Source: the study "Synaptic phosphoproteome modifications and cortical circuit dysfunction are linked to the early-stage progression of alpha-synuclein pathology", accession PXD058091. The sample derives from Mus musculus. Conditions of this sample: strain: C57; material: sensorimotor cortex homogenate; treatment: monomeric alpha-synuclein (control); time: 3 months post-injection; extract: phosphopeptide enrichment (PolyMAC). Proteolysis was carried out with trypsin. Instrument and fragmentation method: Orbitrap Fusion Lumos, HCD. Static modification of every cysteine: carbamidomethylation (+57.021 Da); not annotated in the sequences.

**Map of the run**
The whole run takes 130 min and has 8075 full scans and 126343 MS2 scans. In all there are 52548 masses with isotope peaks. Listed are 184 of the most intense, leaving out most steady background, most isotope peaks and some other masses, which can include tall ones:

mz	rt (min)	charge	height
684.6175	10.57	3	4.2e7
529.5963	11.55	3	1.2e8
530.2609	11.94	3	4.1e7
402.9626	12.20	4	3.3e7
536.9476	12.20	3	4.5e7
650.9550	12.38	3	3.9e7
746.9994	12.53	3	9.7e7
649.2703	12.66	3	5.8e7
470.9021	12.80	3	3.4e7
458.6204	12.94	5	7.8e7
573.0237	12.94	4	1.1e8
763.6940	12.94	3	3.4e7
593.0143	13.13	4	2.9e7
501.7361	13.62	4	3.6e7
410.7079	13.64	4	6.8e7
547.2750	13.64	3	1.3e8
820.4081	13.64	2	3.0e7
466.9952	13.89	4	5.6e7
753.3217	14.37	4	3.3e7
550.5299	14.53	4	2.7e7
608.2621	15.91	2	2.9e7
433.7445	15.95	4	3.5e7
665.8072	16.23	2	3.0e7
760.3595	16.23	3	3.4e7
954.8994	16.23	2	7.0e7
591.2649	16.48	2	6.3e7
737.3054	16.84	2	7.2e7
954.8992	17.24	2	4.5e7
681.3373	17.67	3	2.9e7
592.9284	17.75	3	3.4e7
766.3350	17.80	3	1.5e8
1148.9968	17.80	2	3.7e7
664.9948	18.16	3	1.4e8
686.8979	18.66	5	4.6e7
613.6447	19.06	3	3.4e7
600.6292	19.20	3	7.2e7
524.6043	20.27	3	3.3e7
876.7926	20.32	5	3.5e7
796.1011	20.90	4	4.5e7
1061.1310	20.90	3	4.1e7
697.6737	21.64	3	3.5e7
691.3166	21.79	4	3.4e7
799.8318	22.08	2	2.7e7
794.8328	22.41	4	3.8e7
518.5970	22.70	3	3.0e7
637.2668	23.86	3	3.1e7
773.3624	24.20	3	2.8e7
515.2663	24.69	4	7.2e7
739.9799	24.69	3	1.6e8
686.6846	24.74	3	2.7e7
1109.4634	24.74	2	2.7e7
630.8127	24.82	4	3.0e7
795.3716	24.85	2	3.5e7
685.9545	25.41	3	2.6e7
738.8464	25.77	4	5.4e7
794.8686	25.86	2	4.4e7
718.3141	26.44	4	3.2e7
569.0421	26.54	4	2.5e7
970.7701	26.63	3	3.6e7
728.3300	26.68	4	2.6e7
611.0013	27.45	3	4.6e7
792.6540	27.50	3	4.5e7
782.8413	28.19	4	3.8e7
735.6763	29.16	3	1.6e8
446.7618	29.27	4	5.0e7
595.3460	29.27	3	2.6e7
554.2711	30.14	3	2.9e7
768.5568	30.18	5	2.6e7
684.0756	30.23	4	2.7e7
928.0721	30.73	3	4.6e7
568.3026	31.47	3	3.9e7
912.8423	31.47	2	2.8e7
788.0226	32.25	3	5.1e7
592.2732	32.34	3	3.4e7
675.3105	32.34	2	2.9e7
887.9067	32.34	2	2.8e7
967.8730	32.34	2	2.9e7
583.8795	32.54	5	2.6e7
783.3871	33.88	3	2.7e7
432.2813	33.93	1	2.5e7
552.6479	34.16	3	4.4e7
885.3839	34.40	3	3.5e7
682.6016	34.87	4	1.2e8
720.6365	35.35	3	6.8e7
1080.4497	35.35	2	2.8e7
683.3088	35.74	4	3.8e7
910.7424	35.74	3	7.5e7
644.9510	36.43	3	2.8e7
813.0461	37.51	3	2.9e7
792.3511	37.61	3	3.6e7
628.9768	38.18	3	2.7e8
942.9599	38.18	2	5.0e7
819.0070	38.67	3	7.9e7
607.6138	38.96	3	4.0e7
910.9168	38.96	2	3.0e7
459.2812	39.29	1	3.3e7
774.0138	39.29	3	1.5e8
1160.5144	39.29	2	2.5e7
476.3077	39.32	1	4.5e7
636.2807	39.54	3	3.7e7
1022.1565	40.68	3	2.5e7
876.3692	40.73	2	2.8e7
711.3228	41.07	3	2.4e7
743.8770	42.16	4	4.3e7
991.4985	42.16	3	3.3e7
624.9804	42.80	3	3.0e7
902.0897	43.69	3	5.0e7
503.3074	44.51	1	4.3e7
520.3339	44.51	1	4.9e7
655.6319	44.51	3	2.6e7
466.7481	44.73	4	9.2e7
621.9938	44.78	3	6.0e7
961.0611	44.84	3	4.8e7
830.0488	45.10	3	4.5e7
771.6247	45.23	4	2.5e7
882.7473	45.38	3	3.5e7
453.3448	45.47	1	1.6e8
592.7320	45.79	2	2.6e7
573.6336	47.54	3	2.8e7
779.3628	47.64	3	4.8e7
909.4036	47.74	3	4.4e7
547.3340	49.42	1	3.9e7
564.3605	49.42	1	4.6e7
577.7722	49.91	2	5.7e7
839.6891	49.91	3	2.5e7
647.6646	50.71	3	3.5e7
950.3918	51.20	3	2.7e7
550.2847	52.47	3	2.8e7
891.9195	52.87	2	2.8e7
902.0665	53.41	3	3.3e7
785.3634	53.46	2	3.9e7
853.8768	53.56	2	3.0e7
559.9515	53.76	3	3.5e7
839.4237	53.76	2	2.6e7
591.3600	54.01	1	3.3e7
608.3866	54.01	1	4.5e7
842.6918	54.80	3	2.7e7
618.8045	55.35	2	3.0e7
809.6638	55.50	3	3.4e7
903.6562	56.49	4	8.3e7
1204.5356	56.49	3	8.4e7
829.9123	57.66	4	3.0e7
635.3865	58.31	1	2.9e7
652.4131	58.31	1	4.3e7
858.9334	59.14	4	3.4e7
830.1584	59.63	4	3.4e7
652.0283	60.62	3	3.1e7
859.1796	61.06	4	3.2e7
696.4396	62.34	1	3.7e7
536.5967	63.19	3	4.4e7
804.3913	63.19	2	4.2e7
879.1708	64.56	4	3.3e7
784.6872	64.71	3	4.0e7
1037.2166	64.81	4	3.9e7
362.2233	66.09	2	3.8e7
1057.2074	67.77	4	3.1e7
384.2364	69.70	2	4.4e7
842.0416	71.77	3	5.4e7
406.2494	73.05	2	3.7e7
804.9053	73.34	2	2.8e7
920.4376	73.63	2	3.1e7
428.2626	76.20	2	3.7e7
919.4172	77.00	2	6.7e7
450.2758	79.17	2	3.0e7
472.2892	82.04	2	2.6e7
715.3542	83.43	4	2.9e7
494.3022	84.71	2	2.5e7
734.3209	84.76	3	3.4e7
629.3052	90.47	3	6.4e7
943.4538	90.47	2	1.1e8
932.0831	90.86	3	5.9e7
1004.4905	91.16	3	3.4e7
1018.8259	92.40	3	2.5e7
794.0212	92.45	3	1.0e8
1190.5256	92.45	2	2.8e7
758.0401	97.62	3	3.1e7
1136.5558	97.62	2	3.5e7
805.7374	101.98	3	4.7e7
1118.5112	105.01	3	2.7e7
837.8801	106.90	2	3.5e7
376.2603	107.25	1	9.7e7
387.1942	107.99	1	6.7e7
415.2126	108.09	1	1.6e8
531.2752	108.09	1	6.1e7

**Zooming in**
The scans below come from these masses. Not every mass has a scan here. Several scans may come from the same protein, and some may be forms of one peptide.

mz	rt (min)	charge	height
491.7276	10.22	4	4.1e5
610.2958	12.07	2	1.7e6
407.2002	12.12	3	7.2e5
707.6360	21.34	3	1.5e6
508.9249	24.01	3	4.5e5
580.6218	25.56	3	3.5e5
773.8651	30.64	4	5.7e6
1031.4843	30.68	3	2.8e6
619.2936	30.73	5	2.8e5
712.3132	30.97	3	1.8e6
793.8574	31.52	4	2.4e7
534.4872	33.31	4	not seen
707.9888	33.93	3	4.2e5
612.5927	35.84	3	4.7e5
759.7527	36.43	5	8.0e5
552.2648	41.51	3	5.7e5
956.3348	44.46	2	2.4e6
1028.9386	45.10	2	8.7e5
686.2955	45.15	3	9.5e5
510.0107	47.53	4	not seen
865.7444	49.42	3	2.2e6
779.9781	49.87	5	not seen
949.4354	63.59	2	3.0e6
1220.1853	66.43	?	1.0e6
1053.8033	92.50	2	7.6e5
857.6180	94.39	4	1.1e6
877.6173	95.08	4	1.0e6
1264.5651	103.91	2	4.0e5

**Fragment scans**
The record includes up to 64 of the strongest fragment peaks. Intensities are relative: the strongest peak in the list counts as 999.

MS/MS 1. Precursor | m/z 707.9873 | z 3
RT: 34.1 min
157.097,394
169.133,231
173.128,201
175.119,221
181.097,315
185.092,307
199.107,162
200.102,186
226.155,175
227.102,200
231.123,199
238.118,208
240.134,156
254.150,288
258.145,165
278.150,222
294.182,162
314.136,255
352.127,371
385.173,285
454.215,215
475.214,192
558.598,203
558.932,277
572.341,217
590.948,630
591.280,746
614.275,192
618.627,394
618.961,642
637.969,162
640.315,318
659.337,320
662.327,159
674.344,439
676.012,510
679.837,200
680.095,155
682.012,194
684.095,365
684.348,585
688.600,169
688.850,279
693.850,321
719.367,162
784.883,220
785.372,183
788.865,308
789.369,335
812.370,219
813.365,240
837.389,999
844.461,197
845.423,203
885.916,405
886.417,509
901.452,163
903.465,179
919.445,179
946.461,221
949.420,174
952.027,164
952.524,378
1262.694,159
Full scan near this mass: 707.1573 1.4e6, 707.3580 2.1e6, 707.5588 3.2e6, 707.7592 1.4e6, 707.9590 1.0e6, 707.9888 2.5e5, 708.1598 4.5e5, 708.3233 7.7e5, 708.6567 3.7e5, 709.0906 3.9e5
Top hit: no peptide assigned

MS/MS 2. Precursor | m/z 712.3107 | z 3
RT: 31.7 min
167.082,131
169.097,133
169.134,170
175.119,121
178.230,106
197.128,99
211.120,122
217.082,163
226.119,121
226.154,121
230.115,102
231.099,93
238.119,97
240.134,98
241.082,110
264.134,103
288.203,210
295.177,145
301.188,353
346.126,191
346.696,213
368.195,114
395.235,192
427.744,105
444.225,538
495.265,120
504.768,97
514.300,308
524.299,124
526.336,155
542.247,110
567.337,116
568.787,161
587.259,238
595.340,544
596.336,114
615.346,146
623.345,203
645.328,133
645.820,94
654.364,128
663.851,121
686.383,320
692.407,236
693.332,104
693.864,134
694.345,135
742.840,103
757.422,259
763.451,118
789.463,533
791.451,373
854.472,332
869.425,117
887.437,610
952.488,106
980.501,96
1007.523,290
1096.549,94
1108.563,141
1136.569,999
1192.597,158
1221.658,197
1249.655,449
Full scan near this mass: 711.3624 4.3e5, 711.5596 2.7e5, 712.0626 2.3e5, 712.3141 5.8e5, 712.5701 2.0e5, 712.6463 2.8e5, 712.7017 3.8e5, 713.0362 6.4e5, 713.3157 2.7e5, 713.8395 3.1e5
Top hit: GNKS[Phospho]PSPPPDGS[Phospho]PAATPEIR
Certainty: 0.60
Next best: GNKSPS[Phospho]PPPDGS[Phospho]PAATPEIR, 0.35
Localization is not certain.
From: Myc box-dependent-interacting protein 1 (Bin1, O08539)
Fragment ions for the leading candidate: 854.472 -> y8; 686.383 -> y6; 514.300 -> y4; 757.422 -> y7; 288.203 -> y2; 1192.597 -> y12-H3PO4; 615.346 -> y5; 645.328 -> y13-H3PO4++; 175.119 -> y1; 427.744 -> y8++; 742.840 -> y14++

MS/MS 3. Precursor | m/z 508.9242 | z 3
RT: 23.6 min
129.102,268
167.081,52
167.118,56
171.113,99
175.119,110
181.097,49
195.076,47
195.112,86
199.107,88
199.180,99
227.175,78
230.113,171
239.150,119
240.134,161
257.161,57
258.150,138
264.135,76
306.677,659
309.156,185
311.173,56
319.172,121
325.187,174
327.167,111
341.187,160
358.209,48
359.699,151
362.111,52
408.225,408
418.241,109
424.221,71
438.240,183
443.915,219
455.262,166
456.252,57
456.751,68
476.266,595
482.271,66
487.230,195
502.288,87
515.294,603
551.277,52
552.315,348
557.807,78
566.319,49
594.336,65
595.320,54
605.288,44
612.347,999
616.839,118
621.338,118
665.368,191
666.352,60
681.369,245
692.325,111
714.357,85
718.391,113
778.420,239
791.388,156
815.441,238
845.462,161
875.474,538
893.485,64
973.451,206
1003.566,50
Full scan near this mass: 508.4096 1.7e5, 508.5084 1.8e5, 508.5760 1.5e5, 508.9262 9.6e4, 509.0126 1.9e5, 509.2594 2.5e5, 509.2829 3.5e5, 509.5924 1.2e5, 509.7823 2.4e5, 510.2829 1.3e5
Top hit: PPTQKPPS[Phospho]PPVSGR
Certainty: 0.99
From: Abl interactor 1 (Abi1, Q8CBW3)
Fragment ions: 612.347 -> y6; 306.677 -> y6++; 515.294 -> y5; 476.266 -> p-H3PO4+++; 875.474 -> y9-H3PO4; 408.225 -> b8-H3PO4++; 552.315 -> b5; 681.369 -> y7-H3PO4; 778.420 -> y8-H3PO4; 815.441 -> b8-H3PO4; 973.451 -> y9; 487.230 -> y9++; 665.368 -> y13-H3PO4++; 309.156 -> internal-PTQ-H2O; 438.240 -> y9-H3PO4++; 325.187 -> b6++; 230.113 -> internal-TQ; 455.262 -> internal-PTQK; 341.187 -> y7-H3PO4++; 258.150 -> y5++; 319.172 -> y3; 616.839 -> y12-H3PO4++; 327.167 -> internal-PTQ; 175.119 -> y1; 418.241 -> y4; 171.113 -> internal-PT-CO; 199.107 -> internal-PT; 502.288 -> y10-H3PO4++; 195.112 -> b2; 714.357 -> y13++; 424.221 -> b4; 456.751 -> b9-H3PO4++; 594.336 -> y6-H2O; 257.161 -> internal-QK; 167.118 -> a2; 595.320 -> y6-NH3; 551.277 -> y10++; 362.111 -> internal-PPS[Phospho]; 1003.566 -> y10-H3PO4; 566.319 -> y11-H3PO4++; 181.097 -> internal-PT-H2O; 358.209 -> internal-TQK

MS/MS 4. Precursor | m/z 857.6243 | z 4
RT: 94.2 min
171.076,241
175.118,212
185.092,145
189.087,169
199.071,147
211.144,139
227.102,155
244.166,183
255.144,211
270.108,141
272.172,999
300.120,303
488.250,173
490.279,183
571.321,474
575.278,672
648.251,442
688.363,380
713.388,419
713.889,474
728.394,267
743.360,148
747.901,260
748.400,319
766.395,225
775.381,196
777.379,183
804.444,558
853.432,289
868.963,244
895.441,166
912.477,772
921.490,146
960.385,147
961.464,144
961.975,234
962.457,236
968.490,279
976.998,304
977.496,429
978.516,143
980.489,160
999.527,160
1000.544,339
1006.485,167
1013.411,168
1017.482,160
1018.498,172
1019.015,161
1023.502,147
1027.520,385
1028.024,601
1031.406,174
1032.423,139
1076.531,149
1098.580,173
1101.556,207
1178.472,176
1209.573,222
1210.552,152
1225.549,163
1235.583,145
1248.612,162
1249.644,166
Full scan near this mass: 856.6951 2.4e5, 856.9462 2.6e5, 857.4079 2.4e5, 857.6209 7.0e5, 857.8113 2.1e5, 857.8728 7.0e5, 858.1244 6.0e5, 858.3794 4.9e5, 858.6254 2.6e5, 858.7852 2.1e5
Top hit: STEES[Phospho]LSEDAFTESELS[Phospho]PIREELLSSEPR
Certainty: 0.55
Next best: STEESLS[Phospho]EDAFTESELS[Phospho]PIREELLSSEPR, 0.20; S[Phospho]TEESLSEDAFTESELS[Phospho]PIREELLSSEPR, 0.15; ST[Phospho]EESLSEDAFTESELS[Phospho]PIREELLSSEPR, 0.10
Localization is not certain.
From: Oxidation resistance protein 1 (Oxr1, Q4KMM3)
Fragment ions for the leading candidate: 272.172 -> y2; 912.477 -> y8-H2O; 575.278 -> y5; 1028.024 -> y18-H3PO4++ 13C; 804.444 -> y14-H3PO4++; 713.889 -> y12++ 13C; 977.496 -> y17-H3PO4++ 13C; 713.388 -> y12++; 1027.520 -> y18-H3PO4++; 688.363 -> y6; 748.400 -> y13-H3PO4++ 13C; 976.998 -> y17-H3PO4++; 300.120 -> b3-H2O; 853.432 -> y14++; 747.901 -> y13-H3PO4++; 868.963 -> y15-H3PO4++; 171.076 -> b2-H2O; 175.118 -> y1; 255.144 -> y2-NH3; 1178.472 -> b11-H3PO4; 1031.406 -> b10-H3PO4; 488.250 -> y4; 189.087 -> b2; 1017.482 -> y17-NH3++; 227.102 -> internal-EP; 960.385 -> b9-H3PO4; 961.464 -> y16++; 211.144 -> internal-PI

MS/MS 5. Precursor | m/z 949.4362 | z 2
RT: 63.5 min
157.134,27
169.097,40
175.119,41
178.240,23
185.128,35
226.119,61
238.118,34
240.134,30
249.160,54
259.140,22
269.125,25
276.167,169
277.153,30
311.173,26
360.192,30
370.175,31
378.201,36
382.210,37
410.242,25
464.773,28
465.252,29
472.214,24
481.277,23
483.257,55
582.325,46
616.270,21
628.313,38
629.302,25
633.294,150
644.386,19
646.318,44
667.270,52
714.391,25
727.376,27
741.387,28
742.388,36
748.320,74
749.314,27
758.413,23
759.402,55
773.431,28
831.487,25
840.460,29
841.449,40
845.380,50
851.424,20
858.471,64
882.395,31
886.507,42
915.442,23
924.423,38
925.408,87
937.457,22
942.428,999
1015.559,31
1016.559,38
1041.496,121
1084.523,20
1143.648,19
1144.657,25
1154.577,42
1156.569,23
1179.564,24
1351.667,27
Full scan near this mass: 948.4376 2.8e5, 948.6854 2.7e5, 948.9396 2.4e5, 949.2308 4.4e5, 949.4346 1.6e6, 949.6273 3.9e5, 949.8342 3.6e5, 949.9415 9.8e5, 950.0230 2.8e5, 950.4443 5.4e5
Top hit: YLTAS[Phospho]QLVPPDNQDTR
Certainty: 0.98
From: Phosphatidylinositol 4-kinase alpha (Pi4ka, E9Q3L2)
Fragment ions: 942.428 -> y8; 276.167 -> y2; 633.294 -> y5; 1041.496 -> y9; 925.408 -> y8-NH3; 748.320 -> y6; 858.471 -> b8-H3PO4; 759.402 -> b7-H3PO4; 249.160 -> a2; 667.270 -> internal-PPDNQD; 845.380 -> y7; 646.318 -> b6-H3PO4; 1154.577 -> y10; 175.119 -> y1; 924.423 -> y8-H2O; 378.201 -> b3; 277.153 -> b2; 360.192 -> b3-H2O; 1351.667 -> y12-H3PO4; 259.140 -> b2-H2O; 616.270 -> y5-NH3

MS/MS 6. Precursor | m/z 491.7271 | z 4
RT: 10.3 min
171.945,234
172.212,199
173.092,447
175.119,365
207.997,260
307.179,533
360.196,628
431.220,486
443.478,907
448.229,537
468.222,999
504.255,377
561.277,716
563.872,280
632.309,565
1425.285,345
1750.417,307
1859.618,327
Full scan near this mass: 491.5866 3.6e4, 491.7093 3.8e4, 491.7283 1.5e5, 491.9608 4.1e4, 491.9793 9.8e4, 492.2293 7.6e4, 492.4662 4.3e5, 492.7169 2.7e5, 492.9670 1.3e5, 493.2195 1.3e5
Top hit: TAEETKKHT[Phospho]PEAGGSGQR
Certainty: 0.75
Next best: TAEET[Phospho]KKHTPEAGGSGQR, 0.15
Localization is not certain.
From: A-kinase anchor protein 5 (Akap5, D3YVF0)
Fragment ions for the leading candidate: 561.277 -> y6; 360.196 -> y3; 632.309 -> y7; 173.092 -> b2; 504.255 -> y5; 175.119 -> y1

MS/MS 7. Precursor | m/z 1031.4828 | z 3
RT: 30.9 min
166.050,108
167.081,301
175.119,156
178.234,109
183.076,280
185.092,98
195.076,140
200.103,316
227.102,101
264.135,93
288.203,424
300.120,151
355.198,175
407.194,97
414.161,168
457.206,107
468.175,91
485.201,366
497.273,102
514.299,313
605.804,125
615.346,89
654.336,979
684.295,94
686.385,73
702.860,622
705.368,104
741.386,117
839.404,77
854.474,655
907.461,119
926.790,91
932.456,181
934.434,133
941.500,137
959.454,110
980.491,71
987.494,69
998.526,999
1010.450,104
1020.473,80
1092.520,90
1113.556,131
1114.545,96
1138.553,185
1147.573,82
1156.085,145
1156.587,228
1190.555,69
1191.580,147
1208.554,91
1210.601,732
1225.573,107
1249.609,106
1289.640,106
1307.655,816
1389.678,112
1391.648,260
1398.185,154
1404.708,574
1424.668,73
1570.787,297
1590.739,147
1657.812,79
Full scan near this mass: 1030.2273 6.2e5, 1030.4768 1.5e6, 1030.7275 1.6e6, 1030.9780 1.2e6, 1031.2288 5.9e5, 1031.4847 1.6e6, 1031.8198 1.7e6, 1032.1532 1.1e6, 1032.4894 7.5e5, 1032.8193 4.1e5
Top hit: AQPSDNAPEKGNKSPS[Phospho]PPPDGSPAATPEIR
Certainty: 0.90
Next best: AQPSDNAPEKGNKS[Phospho]PSPPPDGSPAATPEIR, 0.10
Localization is not certain.
From: Myc box-dependent-interacting protein 1 (Bin1, O08539)
Fragment ions for the leading candidate: 998.526 -> y10; 654.336 -> y13++; 1307.655 -> y13; 1210.601 -> y12; 854.474 -> y8; 702.860 -> y14++; 1404.708 -> y14; 288.203 -> y2; 485.201 -> internal-PSDNA; 200.103 -> b2; 514.299 -> y4; 167.081 -> internal-PS-H2O; 1570.787 -> y16-H3PO4; 183.076 -> b2-NH3; 1156.587 -> y23-H3PO4++ 13C; 355.198 -> internal-PEK; 414.161 -> internal-PSDN; 175.119 -> y1; 1398.185 -> y28-H3PO4++; 300.120 -> internal-PSD; 1590.739 -> b16-H3PO4; 1156.085 -> y23-H3PO4++; 941.500 -> y9; 1113.556 -> y11; 605.804 -> y12++; 1289.640 -> y13-H2O; 497.273 -> y4-NH3; 227.102 -> internal-PE; 185.092 -> internal-PS; 407.194 -> internal-PPPD; 684.295 -> b7; 615.346 -> y5; 1020.473 -> b10-H2O; 1657.812 -> y17-H3PO4; 1424.668 -> b14; 686.385 -> y6; 1190.555 -> b25-H3PO4++

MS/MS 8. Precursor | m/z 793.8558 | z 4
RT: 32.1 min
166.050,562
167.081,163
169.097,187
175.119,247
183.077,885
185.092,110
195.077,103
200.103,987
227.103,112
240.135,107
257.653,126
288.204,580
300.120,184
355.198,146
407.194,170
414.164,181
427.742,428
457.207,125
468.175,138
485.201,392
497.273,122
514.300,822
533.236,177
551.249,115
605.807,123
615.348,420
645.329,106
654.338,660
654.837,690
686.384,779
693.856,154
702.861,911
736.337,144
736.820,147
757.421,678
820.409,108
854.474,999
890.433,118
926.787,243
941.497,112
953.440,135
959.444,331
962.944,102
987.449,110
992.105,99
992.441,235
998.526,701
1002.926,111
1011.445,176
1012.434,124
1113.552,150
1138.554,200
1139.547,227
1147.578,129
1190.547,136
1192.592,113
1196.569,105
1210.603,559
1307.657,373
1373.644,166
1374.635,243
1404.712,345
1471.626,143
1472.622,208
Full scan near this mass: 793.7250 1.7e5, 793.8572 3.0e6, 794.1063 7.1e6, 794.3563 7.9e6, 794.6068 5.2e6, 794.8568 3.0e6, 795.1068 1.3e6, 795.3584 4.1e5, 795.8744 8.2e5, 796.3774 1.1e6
Against scan 7, this peptide measures about 79.97 Da heavier. Shared peaks include that scan's y10, y11, y12, y12++, y13, y13++, y14 and y14++.
Top hit: AQPSDNAPEKGNKS[Phospho]PS[Phospho]PPPDGSPAATPEIR
Certainty: 0.65
Next best: AQPS[Phospho]DNAPEKGNKS[Phospho]PSPPPDGSPAATPEIR, 0.15; AQPS[Phospho]DNAPEKGNKSPS[Phospho]PPPDGSPAATPEIR, 0.10
Localization is not certain.
From: Myc box-dependent-interacting protein 1 (Bin1, O08539)
Fragment ions for the leading candidate: 854.474 -> y8; 200.103 -> b2; 702.861 -> y14++; 183.077 -> b2-NH3; 514.300 -> y4; 686.384 -> y6; 998.526 -> y10; 654.837 -> y13++ 13C; 757.421 -> y7; 654.338 -> y13++; 288.204 -> y2; 1210.603 -> y12; 427.742 -> y8++; 615.348 -> y5; 485.201 -> internal-PSDNA; 1307.657 -> y13; 1404.712 -> y14; 175.119 -> y1; 169.097 -> internal-AP; 300.120 -> internal-PSD; 414.164 -> internal-PSDN; 407.194 -> internal-PPPD; 167.081 -> internal-PS-H2O; 693.856 -> y14-H2O++; 1113.552 -> y11; 355.198 -> internal-PEK; 257.653 -> y4++; 605.807 -> y12++; 497.273 -> y4-NH3; 551.249 -> internal-PPPDGS; 1192.592 -> y12-H2O; 227.103 -> internal-PE; 941.497 -> y9; 185.092 -> internal-PS; 240.135 -> internal-PAA; 645.329 -> y13-H2O++

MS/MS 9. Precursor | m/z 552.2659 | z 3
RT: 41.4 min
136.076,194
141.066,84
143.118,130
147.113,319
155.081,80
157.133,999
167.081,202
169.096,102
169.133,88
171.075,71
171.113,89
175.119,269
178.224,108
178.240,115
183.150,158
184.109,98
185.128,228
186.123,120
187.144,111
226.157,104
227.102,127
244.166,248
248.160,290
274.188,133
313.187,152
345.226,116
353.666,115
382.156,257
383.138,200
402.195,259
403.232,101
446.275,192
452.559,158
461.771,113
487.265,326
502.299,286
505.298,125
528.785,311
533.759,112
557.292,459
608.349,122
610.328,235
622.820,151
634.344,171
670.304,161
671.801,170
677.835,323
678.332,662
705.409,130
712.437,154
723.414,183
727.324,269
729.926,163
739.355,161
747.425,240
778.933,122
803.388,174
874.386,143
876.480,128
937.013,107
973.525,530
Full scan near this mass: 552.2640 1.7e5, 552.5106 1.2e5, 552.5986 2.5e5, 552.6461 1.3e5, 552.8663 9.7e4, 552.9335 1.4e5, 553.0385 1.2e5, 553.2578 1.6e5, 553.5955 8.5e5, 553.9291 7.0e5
Top hit: AIQMGT[Phospho]PELEKETK
Certainty: 0.99
From: A-kinase anchor protein 5 (Akap5, D3YVF0)
Fragment ions: 157.133 -> a2; 973.525 -> y8; 557.292 -> y10-H3PO4++; 487.265 -> y8++; 147.113 -> y1; 528.785 -> y9-H3PO4++; 248.160 -> y2; 727.324 -> y12-NH3++; 747.425 -> y6; 185.128 -> b2; 634.344 -> y5; 671.801 -> y11++; 313.187 -> b3; 622.820 -> y11-H3PO4++; 505.298 -> y4

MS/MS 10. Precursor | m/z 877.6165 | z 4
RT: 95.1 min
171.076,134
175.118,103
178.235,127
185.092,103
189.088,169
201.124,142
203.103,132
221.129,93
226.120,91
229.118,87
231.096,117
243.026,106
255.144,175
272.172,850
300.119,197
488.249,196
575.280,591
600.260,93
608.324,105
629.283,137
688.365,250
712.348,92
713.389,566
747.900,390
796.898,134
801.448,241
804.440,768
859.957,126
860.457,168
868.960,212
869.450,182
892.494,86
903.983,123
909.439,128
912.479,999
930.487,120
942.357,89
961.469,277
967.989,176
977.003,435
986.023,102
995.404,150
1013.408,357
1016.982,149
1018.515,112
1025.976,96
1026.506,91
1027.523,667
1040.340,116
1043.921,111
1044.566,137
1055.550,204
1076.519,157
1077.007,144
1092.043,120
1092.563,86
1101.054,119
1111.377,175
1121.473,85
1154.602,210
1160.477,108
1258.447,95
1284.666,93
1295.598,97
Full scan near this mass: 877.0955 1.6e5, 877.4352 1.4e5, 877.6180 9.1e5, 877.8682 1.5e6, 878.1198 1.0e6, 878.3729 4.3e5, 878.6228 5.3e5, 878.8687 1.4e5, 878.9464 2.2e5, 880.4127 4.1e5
Top hit: STEES[Phospho]LS[Phospho]EDAFTESELS[Phospho]PIREELLSSEPR
Certainty: 0.65
Next best: S[Phospho]TEESLS[Phospho]EDAFTESELS[Phospho]PIREELLSSEPR, 0.15; ST[Phospho]EESLS[Phospho]EDAFTESELS[Phospho]PIREELLSSEPR, 0.05
Localization is not certain.
From: Oxidation resistance protein 1 (Oxr1, Q4KMM3)
Fragment ions for the leading candidate: 912.479 -> y8-H2O; 272.172 -> y2; 804.440 -> y14-H3PO4++; 1027.523 -> y18-H3PO4++; 575.280 -> y5; 713.389 -> y12++; 977.003 -> y17-H3PO4++; 747.900 -> y13-H3PO4++; 961.469 -> y16++; 688.365 -> y6; 801.448 -> y7; 868.960 -> y15-H3PO4++; 300.119 -> b3-H2O; 488.249 -> y4; 1111.377 -> b10-H3PO4; 255.144 -> y2-NH3; 189.088 -> b2; 1076.519 -> y18++; 1016.982 -> y17-H2O++; 201.124 -> internal-LS; 629.283 -> b6-H3PO4; 796.898 -> y13++; 171.076 -> b2-H2O; 203.103 -> internal-TE-CO; 909.439 -> y15-NH3++; 930.487 -> y8; 1101.054 -> y19-H3PO4++; 231.096 -> internal-TE; 1040.340 -> b9-H3PO4; 608.324 -> y10++; 175.118 -> y1; 1025.976 -> y17++; 1258.447 -> b11-H3PO4

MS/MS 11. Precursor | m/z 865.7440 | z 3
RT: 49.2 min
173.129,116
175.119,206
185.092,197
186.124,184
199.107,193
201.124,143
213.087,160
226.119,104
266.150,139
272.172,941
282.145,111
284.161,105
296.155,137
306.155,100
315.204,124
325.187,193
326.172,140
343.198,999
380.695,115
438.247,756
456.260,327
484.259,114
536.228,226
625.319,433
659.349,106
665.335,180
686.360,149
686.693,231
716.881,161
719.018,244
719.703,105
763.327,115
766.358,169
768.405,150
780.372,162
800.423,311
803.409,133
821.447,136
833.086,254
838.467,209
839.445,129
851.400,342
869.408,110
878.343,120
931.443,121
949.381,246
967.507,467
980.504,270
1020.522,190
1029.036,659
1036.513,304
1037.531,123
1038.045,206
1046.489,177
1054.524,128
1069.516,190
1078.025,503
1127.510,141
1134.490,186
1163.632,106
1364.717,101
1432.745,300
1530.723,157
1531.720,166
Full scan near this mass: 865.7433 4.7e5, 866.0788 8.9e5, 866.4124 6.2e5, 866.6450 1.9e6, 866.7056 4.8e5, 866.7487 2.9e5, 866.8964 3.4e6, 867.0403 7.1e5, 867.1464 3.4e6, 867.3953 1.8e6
Top hit: KVDPPTTVEPVSLGKADSAS[Phospho]PS[Phospho]PR
Certainty: 0.70
Next best: KVDPPTTVEPVSLGKADS[Phospho]ASPS[Phospho]PR, 0.15
Localization is not certain.
From: G protein-regulated inducer of neurite outgrowth 1 (Gprin1, Q3UNH4)
Fragment ions for the leading candidate: 343.198 -> b3; 272.172 -> y2; 438.247 -> y4-H3PO4; 1078.025 -> y21-H3PO4++; 967.507 -> b9; 625.319 -> internal-PPTTVE; 833.086 -> p-H3PO4+++; 949.381 -> y9-H3PO4; 536.228 -> y4; 838.467 -> b8; 175.119 -> y1; 185.092 -> internal-DP-CO; 325.187 -> b3-H2O; 199.107 -> internal-PT; 1134.490 -> y11-H3PO4; 186.124 -> internal-GK; 1531.720 -> y15-H3PO4 13C; 213.087 -> internal-DP; 1530.723 -> y15-H3PO4; 201.124 -> internal-TV; 326.172 -> b3-NH3; 266.150 -> internal-PVS-H2O; 821.447 -> b8-NH3; 315.204 -> a3; 878.343 -> y8-H3PO4; 173.129 -> internal-TV-CO; 484.259 -> b9++; 1163.632 -> b11; 284.161 -> internal-PVS

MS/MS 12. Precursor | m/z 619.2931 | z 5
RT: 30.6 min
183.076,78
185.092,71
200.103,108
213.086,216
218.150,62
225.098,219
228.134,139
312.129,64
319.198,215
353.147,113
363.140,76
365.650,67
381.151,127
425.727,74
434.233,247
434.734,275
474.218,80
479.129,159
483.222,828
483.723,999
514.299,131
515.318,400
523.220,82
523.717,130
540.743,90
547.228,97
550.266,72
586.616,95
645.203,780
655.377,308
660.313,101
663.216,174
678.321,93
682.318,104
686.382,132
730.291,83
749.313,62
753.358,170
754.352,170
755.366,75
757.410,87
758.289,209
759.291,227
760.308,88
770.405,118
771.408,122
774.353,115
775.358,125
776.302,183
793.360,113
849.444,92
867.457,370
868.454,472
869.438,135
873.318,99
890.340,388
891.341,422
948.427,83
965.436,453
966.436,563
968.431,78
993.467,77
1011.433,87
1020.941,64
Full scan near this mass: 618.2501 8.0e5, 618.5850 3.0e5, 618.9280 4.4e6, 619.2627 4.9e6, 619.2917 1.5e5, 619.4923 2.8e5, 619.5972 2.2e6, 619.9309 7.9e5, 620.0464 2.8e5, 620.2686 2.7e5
Top hit: AQPSDNAPEKGNKS[Phospho]PSPPPDGSPAATPEIR
Certainty: 0.20
Next best: AQPSDNAPEKGNKSPS[Phospho]PPPDGSPAATPEIR, 0.15; AQPSDNAPEKGNKSPSPPPDGS[Phospho]PAATPEIR, 0.15; AQPS[Phospho]DNAPEKGNKSPSPPPDGSPAATPEIR, 0.10
Localization is not certain.
From: Myc box-dependent-interacting protein 1 (Bin1, O08539), if the peptide is right
Fragment ions for the leading candidate: 686.382 -> y6; 514.299 -> y4; 200.103 -> b2; 660.313 -> b13-H2O++; 757.410 -> y7; 183.076 -> b2-NH3

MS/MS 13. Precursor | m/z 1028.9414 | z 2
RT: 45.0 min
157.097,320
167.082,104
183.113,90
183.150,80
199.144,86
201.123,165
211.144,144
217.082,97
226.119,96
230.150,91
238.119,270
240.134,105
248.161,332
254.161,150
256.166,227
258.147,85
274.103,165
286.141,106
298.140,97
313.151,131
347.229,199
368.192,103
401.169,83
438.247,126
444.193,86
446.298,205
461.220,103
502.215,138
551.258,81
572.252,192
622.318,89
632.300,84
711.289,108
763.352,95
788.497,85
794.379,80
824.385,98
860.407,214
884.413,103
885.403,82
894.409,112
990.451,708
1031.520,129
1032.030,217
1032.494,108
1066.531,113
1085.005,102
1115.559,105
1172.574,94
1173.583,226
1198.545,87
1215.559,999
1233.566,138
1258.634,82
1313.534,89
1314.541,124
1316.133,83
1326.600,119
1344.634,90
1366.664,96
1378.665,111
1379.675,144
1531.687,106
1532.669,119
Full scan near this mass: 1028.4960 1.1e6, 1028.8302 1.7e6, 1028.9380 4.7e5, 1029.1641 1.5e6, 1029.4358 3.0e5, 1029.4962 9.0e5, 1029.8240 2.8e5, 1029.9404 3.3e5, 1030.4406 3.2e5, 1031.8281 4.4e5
Top hit: TAPSAGMQPQPS[Phospho]LCSSAMR
Certainty: 0.90
From: calcium/calmodulin-dependent protein kinase (Camk2g, A0A2I3BQP6)
Fragment ions: 1215.559 -> y11-H3PO4; 990.451 -> y9-H3PO4; 572.252 -> internal-PSAGMQ; 313.151 -> internal-PSAG; 1314.541 -> y11 13C; 711.289 -> y6; 1531.687 -> y14-H3PO4; 824.385 -> y7; 1313.534 -> y11; 444.193 -> internal-PSAGM; 551.258 -> y5

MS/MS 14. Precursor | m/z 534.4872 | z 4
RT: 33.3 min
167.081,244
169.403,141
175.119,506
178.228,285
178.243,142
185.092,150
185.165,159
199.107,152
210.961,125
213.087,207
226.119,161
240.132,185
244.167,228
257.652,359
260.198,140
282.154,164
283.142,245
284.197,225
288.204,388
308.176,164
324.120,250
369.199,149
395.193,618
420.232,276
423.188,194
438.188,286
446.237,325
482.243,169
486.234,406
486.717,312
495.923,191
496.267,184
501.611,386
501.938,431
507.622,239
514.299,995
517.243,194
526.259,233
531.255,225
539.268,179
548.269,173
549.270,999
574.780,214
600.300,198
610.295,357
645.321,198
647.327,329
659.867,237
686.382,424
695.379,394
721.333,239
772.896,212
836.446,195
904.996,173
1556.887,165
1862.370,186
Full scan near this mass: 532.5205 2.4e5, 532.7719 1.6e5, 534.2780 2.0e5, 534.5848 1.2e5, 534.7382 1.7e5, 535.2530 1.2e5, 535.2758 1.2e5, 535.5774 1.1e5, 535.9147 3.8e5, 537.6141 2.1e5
Against scan 7, the neutral mass is about 957.51 Da lighter. Shared peaks include that scan's y1, y2, y4 and y6.
Top hit: GNKSPS[Phospho]PPPDGS[Phospho]PAATPEIR
Certainty: 0.55
Next best: GNKS[Phospho]PSPPPDGS[Phospho]PAATPEIR, 0.20; GNKS[Phospho]PS[Phospho]PPPDGSPAATPEIR, 0.15
Localization is not certain.
From: Myc box-dependent-interacting protein 1 (Bin1, O08539)
Fragment ions for the leading candidate: 514.299 -> y4; 175.119 -> y1; 686.382 -> y6; 288.204 -> y2; 257.652 -> y4++; 283.142 -> b3-NH3; 645.321 -> y13-H3PO4++; 423.188 -> b8++; 548.269 -> y11-H3PO4++; 282.154 -> b3-H2O; 308.176 -> y5++

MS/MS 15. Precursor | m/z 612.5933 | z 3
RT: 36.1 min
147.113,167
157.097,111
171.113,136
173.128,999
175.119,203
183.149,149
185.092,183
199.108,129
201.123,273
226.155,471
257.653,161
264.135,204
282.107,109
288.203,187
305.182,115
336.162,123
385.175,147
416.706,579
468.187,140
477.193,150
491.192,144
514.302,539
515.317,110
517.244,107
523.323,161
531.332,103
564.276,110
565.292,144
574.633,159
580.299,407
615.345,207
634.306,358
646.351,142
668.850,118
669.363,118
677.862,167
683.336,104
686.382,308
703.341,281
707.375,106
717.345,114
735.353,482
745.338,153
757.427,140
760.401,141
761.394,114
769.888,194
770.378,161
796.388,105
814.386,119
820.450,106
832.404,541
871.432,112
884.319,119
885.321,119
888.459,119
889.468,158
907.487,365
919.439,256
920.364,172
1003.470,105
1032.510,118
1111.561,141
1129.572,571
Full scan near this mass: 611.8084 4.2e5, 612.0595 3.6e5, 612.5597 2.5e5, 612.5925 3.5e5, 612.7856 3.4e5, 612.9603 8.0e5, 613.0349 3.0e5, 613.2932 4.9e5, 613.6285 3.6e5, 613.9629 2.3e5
Compared with scan 7, the neutral mass is about 1256.67 Da lighter. Recurring here: scan 7's y1, y2, y4, y5 and y6.
Top hit: SPS[Phospho]PPPDGS[Phospho]PAATPEIR
Certainty: 0.85
Next best: S[Phospho]PSPPPDGS[Phospho]PAATPEIR, 0.10
Localization is not certain.
From: Myc box-dependent-interacting protein 1 (Bin1, O08539)
Fragment ions for the leading candidate: 514.302 -> y4; 686.382 -> y6; 615.345 -> y5; 175.119 -> y1; 288.203 -> y2; 185.092 -> b2; 257.653 -> y4++; 885.321 -> b9-H3PO4 13C; 884.319 -> b9-H3PO4; 669.363 -> y6-NH3; 157.097 -> a2

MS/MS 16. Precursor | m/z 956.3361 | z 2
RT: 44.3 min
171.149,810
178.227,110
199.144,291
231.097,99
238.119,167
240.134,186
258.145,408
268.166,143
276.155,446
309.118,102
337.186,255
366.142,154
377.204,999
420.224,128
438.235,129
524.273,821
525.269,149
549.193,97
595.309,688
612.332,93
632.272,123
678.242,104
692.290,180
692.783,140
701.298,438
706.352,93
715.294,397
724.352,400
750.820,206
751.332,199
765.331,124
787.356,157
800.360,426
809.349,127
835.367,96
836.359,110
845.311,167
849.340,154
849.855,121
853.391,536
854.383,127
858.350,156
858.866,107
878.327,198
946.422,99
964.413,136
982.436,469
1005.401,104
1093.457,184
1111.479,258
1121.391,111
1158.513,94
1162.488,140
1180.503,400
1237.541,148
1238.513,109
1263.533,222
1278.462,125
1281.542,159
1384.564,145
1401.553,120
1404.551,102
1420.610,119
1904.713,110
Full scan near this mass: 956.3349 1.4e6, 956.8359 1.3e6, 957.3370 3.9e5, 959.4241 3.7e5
Top hit: VVS[Phospho]S[Phospho]TS[Phospho]EEEEAFTEK
Certainty: 0.95
From: Oxidation resistance protein 1 (Oxr1, Q4KMM3)
Fragment ions: 377.204 -> y3; 524.273 -> y4; 171.149 -> a2; 595.309 -> y5; 853.391 -> y7; 982.436 -> y8; 276.155 -> y2; 258.145 -> y2-H2O; 724.352 -> y6; 1180.503 -> y10-H3PO4; 199.144 -> b2; 1111.479 -> y9; 1281.542 -> y11-H3PO4; 366.142 -> b3; 268.166 -> b3-H3PO4; 231.097 -> internal-TE

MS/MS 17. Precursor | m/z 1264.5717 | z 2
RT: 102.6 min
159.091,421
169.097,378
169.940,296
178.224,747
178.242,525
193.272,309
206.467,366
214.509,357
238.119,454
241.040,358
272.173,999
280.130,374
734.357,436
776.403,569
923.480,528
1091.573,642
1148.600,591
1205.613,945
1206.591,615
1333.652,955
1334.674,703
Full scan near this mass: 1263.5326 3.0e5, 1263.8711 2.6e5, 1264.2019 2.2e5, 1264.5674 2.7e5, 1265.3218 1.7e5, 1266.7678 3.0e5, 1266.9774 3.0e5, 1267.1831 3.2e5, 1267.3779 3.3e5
Top hit: SVAVS[Phospho]PM[Oxidation]SPQDGAGGPAFSFQAAPR
Certainty: 0.40
Next best: S[Phospho]VAVSPM[Oxidation]SPQDGAGGPAFSFQAAPR, 0.30; SVAVSPM[Oxidation]S[Phospho]PQDGAGGPAFSFQAAPR, 0.20
Localization is not certain.
From: G protein-regulated inducer of neurite outgrowth 1 (Gprin1, Q3UNH4)
Fragment ions for the leading candidate: 272.173 -> y2; 1333.652 -> y14; 1205.613 -> y12; 1091.573 -> y10; 1148.600 -> y11; 776.403 -> y7; 923.480 -> y8; 169.097 -> b2-H2O

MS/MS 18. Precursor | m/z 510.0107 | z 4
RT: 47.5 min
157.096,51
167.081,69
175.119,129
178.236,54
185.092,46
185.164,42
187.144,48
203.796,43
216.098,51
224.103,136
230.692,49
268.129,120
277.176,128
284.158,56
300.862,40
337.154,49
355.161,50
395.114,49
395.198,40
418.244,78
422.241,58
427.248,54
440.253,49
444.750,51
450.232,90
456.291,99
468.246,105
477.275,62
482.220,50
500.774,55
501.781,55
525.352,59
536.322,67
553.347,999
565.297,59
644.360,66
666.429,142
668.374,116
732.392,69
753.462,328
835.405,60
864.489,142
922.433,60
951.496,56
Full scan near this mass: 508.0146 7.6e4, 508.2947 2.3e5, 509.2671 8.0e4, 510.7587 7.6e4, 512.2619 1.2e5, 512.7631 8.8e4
Top hit: no peptide assigned

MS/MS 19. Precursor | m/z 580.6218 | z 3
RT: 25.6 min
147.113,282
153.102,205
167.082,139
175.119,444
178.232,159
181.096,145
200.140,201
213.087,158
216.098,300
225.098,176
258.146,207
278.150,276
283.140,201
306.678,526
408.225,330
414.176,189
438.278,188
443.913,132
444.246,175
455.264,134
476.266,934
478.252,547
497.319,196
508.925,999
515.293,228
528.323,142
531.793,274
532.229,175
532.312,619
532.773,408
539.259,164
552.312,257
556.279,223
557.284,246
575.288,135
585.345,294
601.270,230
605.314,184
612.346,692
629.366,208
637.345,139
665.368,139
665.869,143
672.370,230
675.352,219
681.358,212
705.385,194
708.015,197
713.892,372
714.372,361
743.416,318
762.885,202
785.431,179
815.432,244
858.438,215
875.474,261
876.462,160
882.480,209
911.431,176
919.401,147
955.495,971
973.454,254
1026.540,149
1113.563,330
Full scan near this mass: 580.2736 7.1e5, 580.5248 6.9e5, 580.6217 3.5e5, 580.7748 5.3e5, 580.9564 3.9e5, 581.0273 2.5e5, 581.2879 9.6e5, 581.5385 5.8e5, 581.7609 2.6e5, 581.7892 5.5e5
Relative to scan 3, this peptide measures about 215.09 Da heavier. The peaks in common include that scan's y1, y5, y5++, y6, y6++ and y9.
Top hit: TNPPTQKPPS[Phospho]PPVSGR
Certainty: 0.90
From: Abl interactor 1 (Abi1, Q8CBW3)
Fragment ions: 508.925 -> y14+++; 612.346 -> y6; 306.678 -> y6++; 175.119 -> y1; 713.892 -> y14-H3PO4++; 216.098 -> b2; 875.474 -> y9-H3PO4; 552.312 -> internal-PPTQK; 973.454 -> y9; 515.293 -> y5; 681.358 -> y7-H3PO4; 258.146 -> y5++; 762.885 -> y14++; 665.869 -> y13-H3PO4++ 13C; 665.368 -> y13-H3PO4++; 455.264 -> internal-PTQK

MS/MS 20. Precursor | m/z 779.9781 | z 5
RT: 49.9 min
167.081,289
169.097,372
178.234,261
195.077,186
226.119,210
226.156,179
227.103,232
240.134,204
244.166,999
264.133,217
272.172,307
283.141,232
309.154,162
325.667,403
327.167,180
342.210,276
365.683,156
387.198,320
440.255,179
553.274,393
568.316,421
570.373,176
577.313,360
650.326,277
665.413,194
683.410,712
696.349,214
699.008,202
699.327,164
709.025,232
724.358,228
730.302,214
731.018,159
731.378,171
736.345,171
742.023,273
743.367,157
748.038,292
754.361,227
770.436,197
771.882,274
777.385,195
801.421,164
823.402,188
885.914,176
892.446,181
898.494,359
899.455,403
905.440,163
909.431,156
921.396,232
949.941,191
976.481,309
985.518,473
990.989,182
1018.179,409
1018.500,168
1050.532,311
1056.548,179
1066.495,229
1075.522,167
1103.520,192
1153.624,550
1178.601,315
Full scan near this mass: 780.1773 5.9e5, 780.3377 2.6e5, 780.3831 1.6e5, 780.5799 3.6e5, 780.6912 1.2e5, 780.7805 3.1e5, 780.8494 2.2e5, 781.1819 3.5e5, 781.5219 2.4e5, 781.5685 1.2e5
Top hit: GNKSPS[Phospho]PPPDGSPAATPEIRVN[Deamidated]HEPEPASGASPGATIPK
Certainty: 0.45
Next best: GNKSPS[Phospho]PPPDGSPAATPEIRVNHEPEPASGASPGATIPK as its M+1 isotope, 0.40
Either deamidation, or the instrument picked a heavier isotope.
From: Myc box-dependent-interacting protein 1 (Bin1, O08539)
Fragment ions for the leading candidate: 244.166 -> y2; 683.410 -> y7; 1153.624 -> y13; 985.518 -> y11; 568.316 -> y13-H2O++; 325.667 -> b7-H3PO4++; 553.274 -> b6-H3PO4; 169.097 -> internal-PA; 577.313 -> y13++; 898.494 -> y10; 387.198 -> b4; 272.172 -> a3; 650.326 -> b7-H3PO4; 342.210 -> y7++; 283.141 -> b3-NH3; 227.103 -> internal-PE; 730.302 -> b7-H2O; 226.119 -> internal-PGA; 240.134 -> internal-PAA; 770.436 -> y8; 1103.520 -> b12-H3PO4; 823.402 -> y17++; 327.167 -> internal-SPAA; 226.156 -> y2-H2O; 1056.548 -> y12

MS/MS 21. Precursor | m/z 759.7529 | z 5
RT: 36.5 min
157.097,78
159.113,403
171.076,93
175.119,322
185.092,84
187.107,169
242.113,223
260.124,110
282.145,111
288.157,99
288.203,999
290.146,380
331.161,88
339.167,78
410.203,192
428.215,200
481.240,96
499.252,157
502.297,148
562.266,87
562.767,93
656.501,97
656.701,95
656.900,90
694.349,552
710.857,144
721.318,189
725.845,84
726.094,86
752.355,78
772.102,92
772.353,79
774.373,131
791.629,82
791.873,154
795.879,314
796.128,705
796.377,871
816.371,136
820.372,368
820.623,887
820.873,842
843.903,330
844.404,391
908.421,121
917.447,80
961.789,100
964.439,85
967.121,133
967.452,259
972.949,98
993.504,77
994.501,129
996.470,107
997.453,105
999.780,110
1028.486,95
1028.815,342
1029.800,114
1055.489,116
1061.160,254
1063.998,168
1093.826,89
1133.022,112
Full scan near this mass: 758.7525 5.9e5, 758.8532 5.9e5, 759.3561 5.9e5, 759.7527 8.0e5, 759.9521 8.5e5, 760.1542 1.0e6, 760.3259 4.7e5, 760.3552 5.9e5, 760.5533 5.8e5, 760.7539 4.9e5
Top hit: SVTSAAPPSPATTHQHSLEEPS[Phospho]N[Deamidated]GIRESAPSGKDDR
Certainty: 0.75
Next best: SVTSAAPPS[Phospho]PATTHQHSLEEPSNGIRESAPSGKDDR as its M+1 isotope, 0.05
From: A-kinase anchor protein 5 (Akap5, D3YVF0), if the peptide is right
Fragment ions for the leading candidate: 694.349 -> y13++; 159.113 -> a2; 290.146 -> y2; 175.119 -> y1; 242.113 -> internal-PSG; 428.215 -> b5-H2O; 187.107 -> b2; 1063.998 -> y20-H3PO4++; 499.252 -> b6-H2O; 774.373 -> y7; 282.145 -> internal-PPS; 260.124 -> internal-TSA; 999.780 -> y27+++; 288.157 -> b3; 331.161 -> internal-TSAA; 339.167 -> y6++

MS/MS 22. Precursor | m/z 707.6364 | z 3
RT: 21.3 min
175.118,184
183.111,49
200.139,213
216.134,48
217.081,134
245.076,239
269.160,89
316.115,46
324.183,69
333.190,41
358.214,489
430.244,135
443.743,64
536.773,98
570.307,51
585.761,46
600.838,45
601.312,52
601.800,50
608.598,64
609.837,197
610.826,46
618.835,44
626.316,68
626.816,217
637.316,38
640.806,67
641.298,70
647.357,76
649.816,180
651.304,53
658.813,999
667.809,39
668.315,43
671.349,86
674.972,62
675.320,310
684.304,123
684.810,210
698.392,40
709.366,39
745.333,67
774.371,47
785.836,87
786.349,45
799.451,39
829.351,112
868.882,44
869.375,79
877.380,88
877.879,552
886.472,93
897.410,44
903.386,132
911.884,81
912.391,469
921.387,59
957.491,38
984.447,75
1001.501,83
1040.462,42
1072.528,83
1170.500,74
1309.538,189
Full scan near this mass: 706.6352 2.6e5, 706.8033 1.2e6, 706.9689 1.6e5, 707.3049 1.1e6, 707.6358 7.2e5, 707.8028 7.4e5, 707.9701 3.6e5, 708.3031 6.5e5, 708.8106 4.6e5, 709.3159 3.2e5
Top hit: no reliable match

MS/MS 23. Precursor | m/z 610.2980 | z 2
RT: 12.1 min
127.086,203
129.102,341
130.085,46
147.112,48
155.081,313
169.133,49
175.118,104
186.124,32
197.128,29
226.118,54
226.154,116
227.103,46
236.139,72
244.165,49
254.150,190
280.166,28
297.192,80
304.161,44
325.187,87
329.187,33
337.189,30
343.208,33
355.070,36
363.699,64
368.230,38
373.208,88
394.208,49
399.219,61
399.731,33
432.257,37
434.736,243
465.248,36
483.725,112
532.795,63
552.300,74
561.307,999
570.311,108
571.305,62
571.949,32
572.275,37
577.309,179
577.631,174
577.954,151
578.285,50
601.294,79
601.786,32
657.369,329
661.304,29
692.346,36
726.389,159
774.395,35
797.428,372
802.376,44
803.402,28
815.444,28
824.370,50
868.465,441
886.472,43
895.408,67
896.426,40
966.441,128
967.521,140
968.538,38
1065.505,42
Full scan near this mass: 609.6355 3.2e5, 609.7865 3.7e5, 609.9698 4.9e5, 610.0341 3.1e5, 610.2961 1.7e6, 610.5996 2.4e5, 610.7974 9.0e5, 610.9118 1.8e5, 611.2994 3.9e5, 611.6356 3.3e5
Top hit: GPVAAS[Phospho]PQKER
Certainty: 0.99
From: A-kinase anchor protein 5 (Akap5, D3YVF0)
Fragment ions: 561.307 -> p-H3PO4++; 868.465 -> y8-H3PO4; 797.428 -> y7-H3PO4; 657.369 -> y5; 155.081 -> b2; 434.736 -> y8-H3PO4++; 127.086 -> a2; 254.150 -> b3; 726.389 -> y6-H3PO4; 967.521 -> y9-H3PO4; 966.441 -> y8; 226.154 -> a3; 483.725 -> y8++; 175.118 -> y1; 325.187 -> b4; 297.192 -> a4; 601.294 -> p-H2O++; 236.139 -> b3-H2O; 895.408 -> y7; 363.699 -> y6-H3PO4++; 532.795 -> y10-H3PO4++; 399.219 -> y7-H3PO4++; 226.118 -> internal-PQ; 824.370 -> y6; 169.133 -> internal-PV-CO; 304.161 -> y2; 1065.505 -> y9; 432.257 -> y3; 465.248 -> b6-H3PO4; 329.187 -> y5++; 601.786 -> p-NH3++; 197.128 -> internal-PV

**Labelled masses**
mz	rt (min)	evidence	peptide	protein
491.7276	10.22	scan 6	TAEETKKHT[Phospho]PEAGGSGQR (site uncertain)	Akap5
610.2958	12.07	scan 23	GPVAAS[Phospho]PQKER	Akap5
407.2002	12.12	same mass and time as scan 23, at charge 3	GPVAAS[Phospho]PQKER	Akap5
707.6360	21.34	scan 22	unlabelled	-
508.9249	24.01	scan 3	PPTQKPPS[Phospho]PPVSGR	Abi1
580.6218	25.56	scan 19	TNPPTQKPPS[Phospho]PPVSGR	Abi1
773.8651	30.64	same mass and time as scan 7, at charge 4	AQPSDNAPEKGNKSPS[Phospho]PPPDGSPAATPEIR (site uncertain)	Bin1
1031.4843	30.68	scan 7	AQPSDNAPEKGNKSPS[Phospho]PPPDGSPAATPEIR (site uncertain)	Bin1
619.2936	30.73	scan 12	AQPSDNAPEKGNKS[Phospho]PSPPPDGSPAATPEIR (only a guess)	Bin1, if the peptide is right
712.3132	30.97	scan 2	GNKS[Phospho]PSPPPDGS[Phospho]PAATPEIR (site uncertain)	Bin1
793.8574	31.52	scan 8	AQPSDNAPEKGNKS[Phospho]PS[Phospho]PPPDGSPAATPEIR (site uncertain)	Bin1
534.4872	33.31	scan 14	GNKSPS[Phospho]PPPDGS[Phospho]PAATPEIR (site uncertain)	Bin1
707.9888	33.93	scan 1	unlabelled	-
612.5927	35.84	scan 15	SPS[Phospho]PPPDGS[Phospho]PAATPEIR (site uncertain)	Bin1
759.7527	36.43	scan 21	SVTSAAPPSPATTHQHSLEEPS[Phospho]N[Deamidated]GIRESAPSGKDDR (uncertain)	Akap5, if the peptide is right
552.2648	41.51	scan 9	AIQMGT[Phospho]PELEKETK	Akap5
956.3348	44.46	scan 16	VVS[Phospho]S[Phospho]TS[Phospho]EEEEAFTEK	Oxr1
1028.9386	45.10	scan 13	TAPSAGMQPQPS[Phospho]LCSSAMR	Camk2g
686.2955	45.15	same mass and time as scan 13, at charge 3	TAPSAGMQPQPS[Phospho]LCSSAMR	Camk2g
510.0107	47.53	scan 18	unlabelled	-
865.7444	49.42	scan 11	KVDPPTTVEPVSLGKADSAS[Phospho]PS[Phospho]PR (site uncertain)	Gprin1
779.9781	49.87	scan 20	GNKSPS[Phospho]PPPDGSPAATPEIRVN[Deamidated]HEPEPASGASPGATIPK (uncertain)	Bin1
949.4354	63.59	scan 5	YLTAS[Phospho]QLVPPDNQDTR	Pi4ka
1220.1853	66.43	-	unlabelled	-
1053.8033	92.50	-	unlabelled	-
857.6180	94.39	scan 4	STEES[Phospho]LSEDAFTESELS[Phospho]PIREELLSSEPR (site uncertain)	Oxr1
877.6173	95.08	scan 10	STEES[Phospho]LS[Phospho]EDAFTESELS[Phospho]PIREELLSSEPR (site uncertain)	Oxr1
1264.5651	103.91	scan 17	SVAVS[Phospho]PM[Oxidation]SPQDGAGGPAFSFQAAPR (site uncertain)	Gprin1

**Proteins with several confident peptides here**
- Scans 2, 7, 8, 14, 15 and 20: 4 peptides of Myc box-dependent-interacting protein 1 (Bin1, O08539). These scans cover residues 283-331 of its 588 residues. Scan 12 may belong here too.
- Scans 3 and 19: 2 peptides of Abl interactor 1 (Abi1, Q8CBW3). These scans cover residues 174-189 of its 481 residues.
- Scans 4, 10 and 16: 2 peptides of Oxidation resistance protein 1 (Oxr1, Q4KMM3). These scans cover residues 199-213 and 330-358 of its 866 residues.
- Scans 6, 9 and 23: 3 peptides of A-kinase anchor protein 5 (Akap5, D3YVF0). These scans cover residues 17-27, 54-71 and 215-228 of its 745 residues. Scan 21 may belong here too.
- Scans 11 and 17: 2 peptides of G protein-regulated inducer of neurite outgrowth 1 (Gprin1, Q3UNH4). These scans cover residues 601-624 and 737-761 of its 932 residues.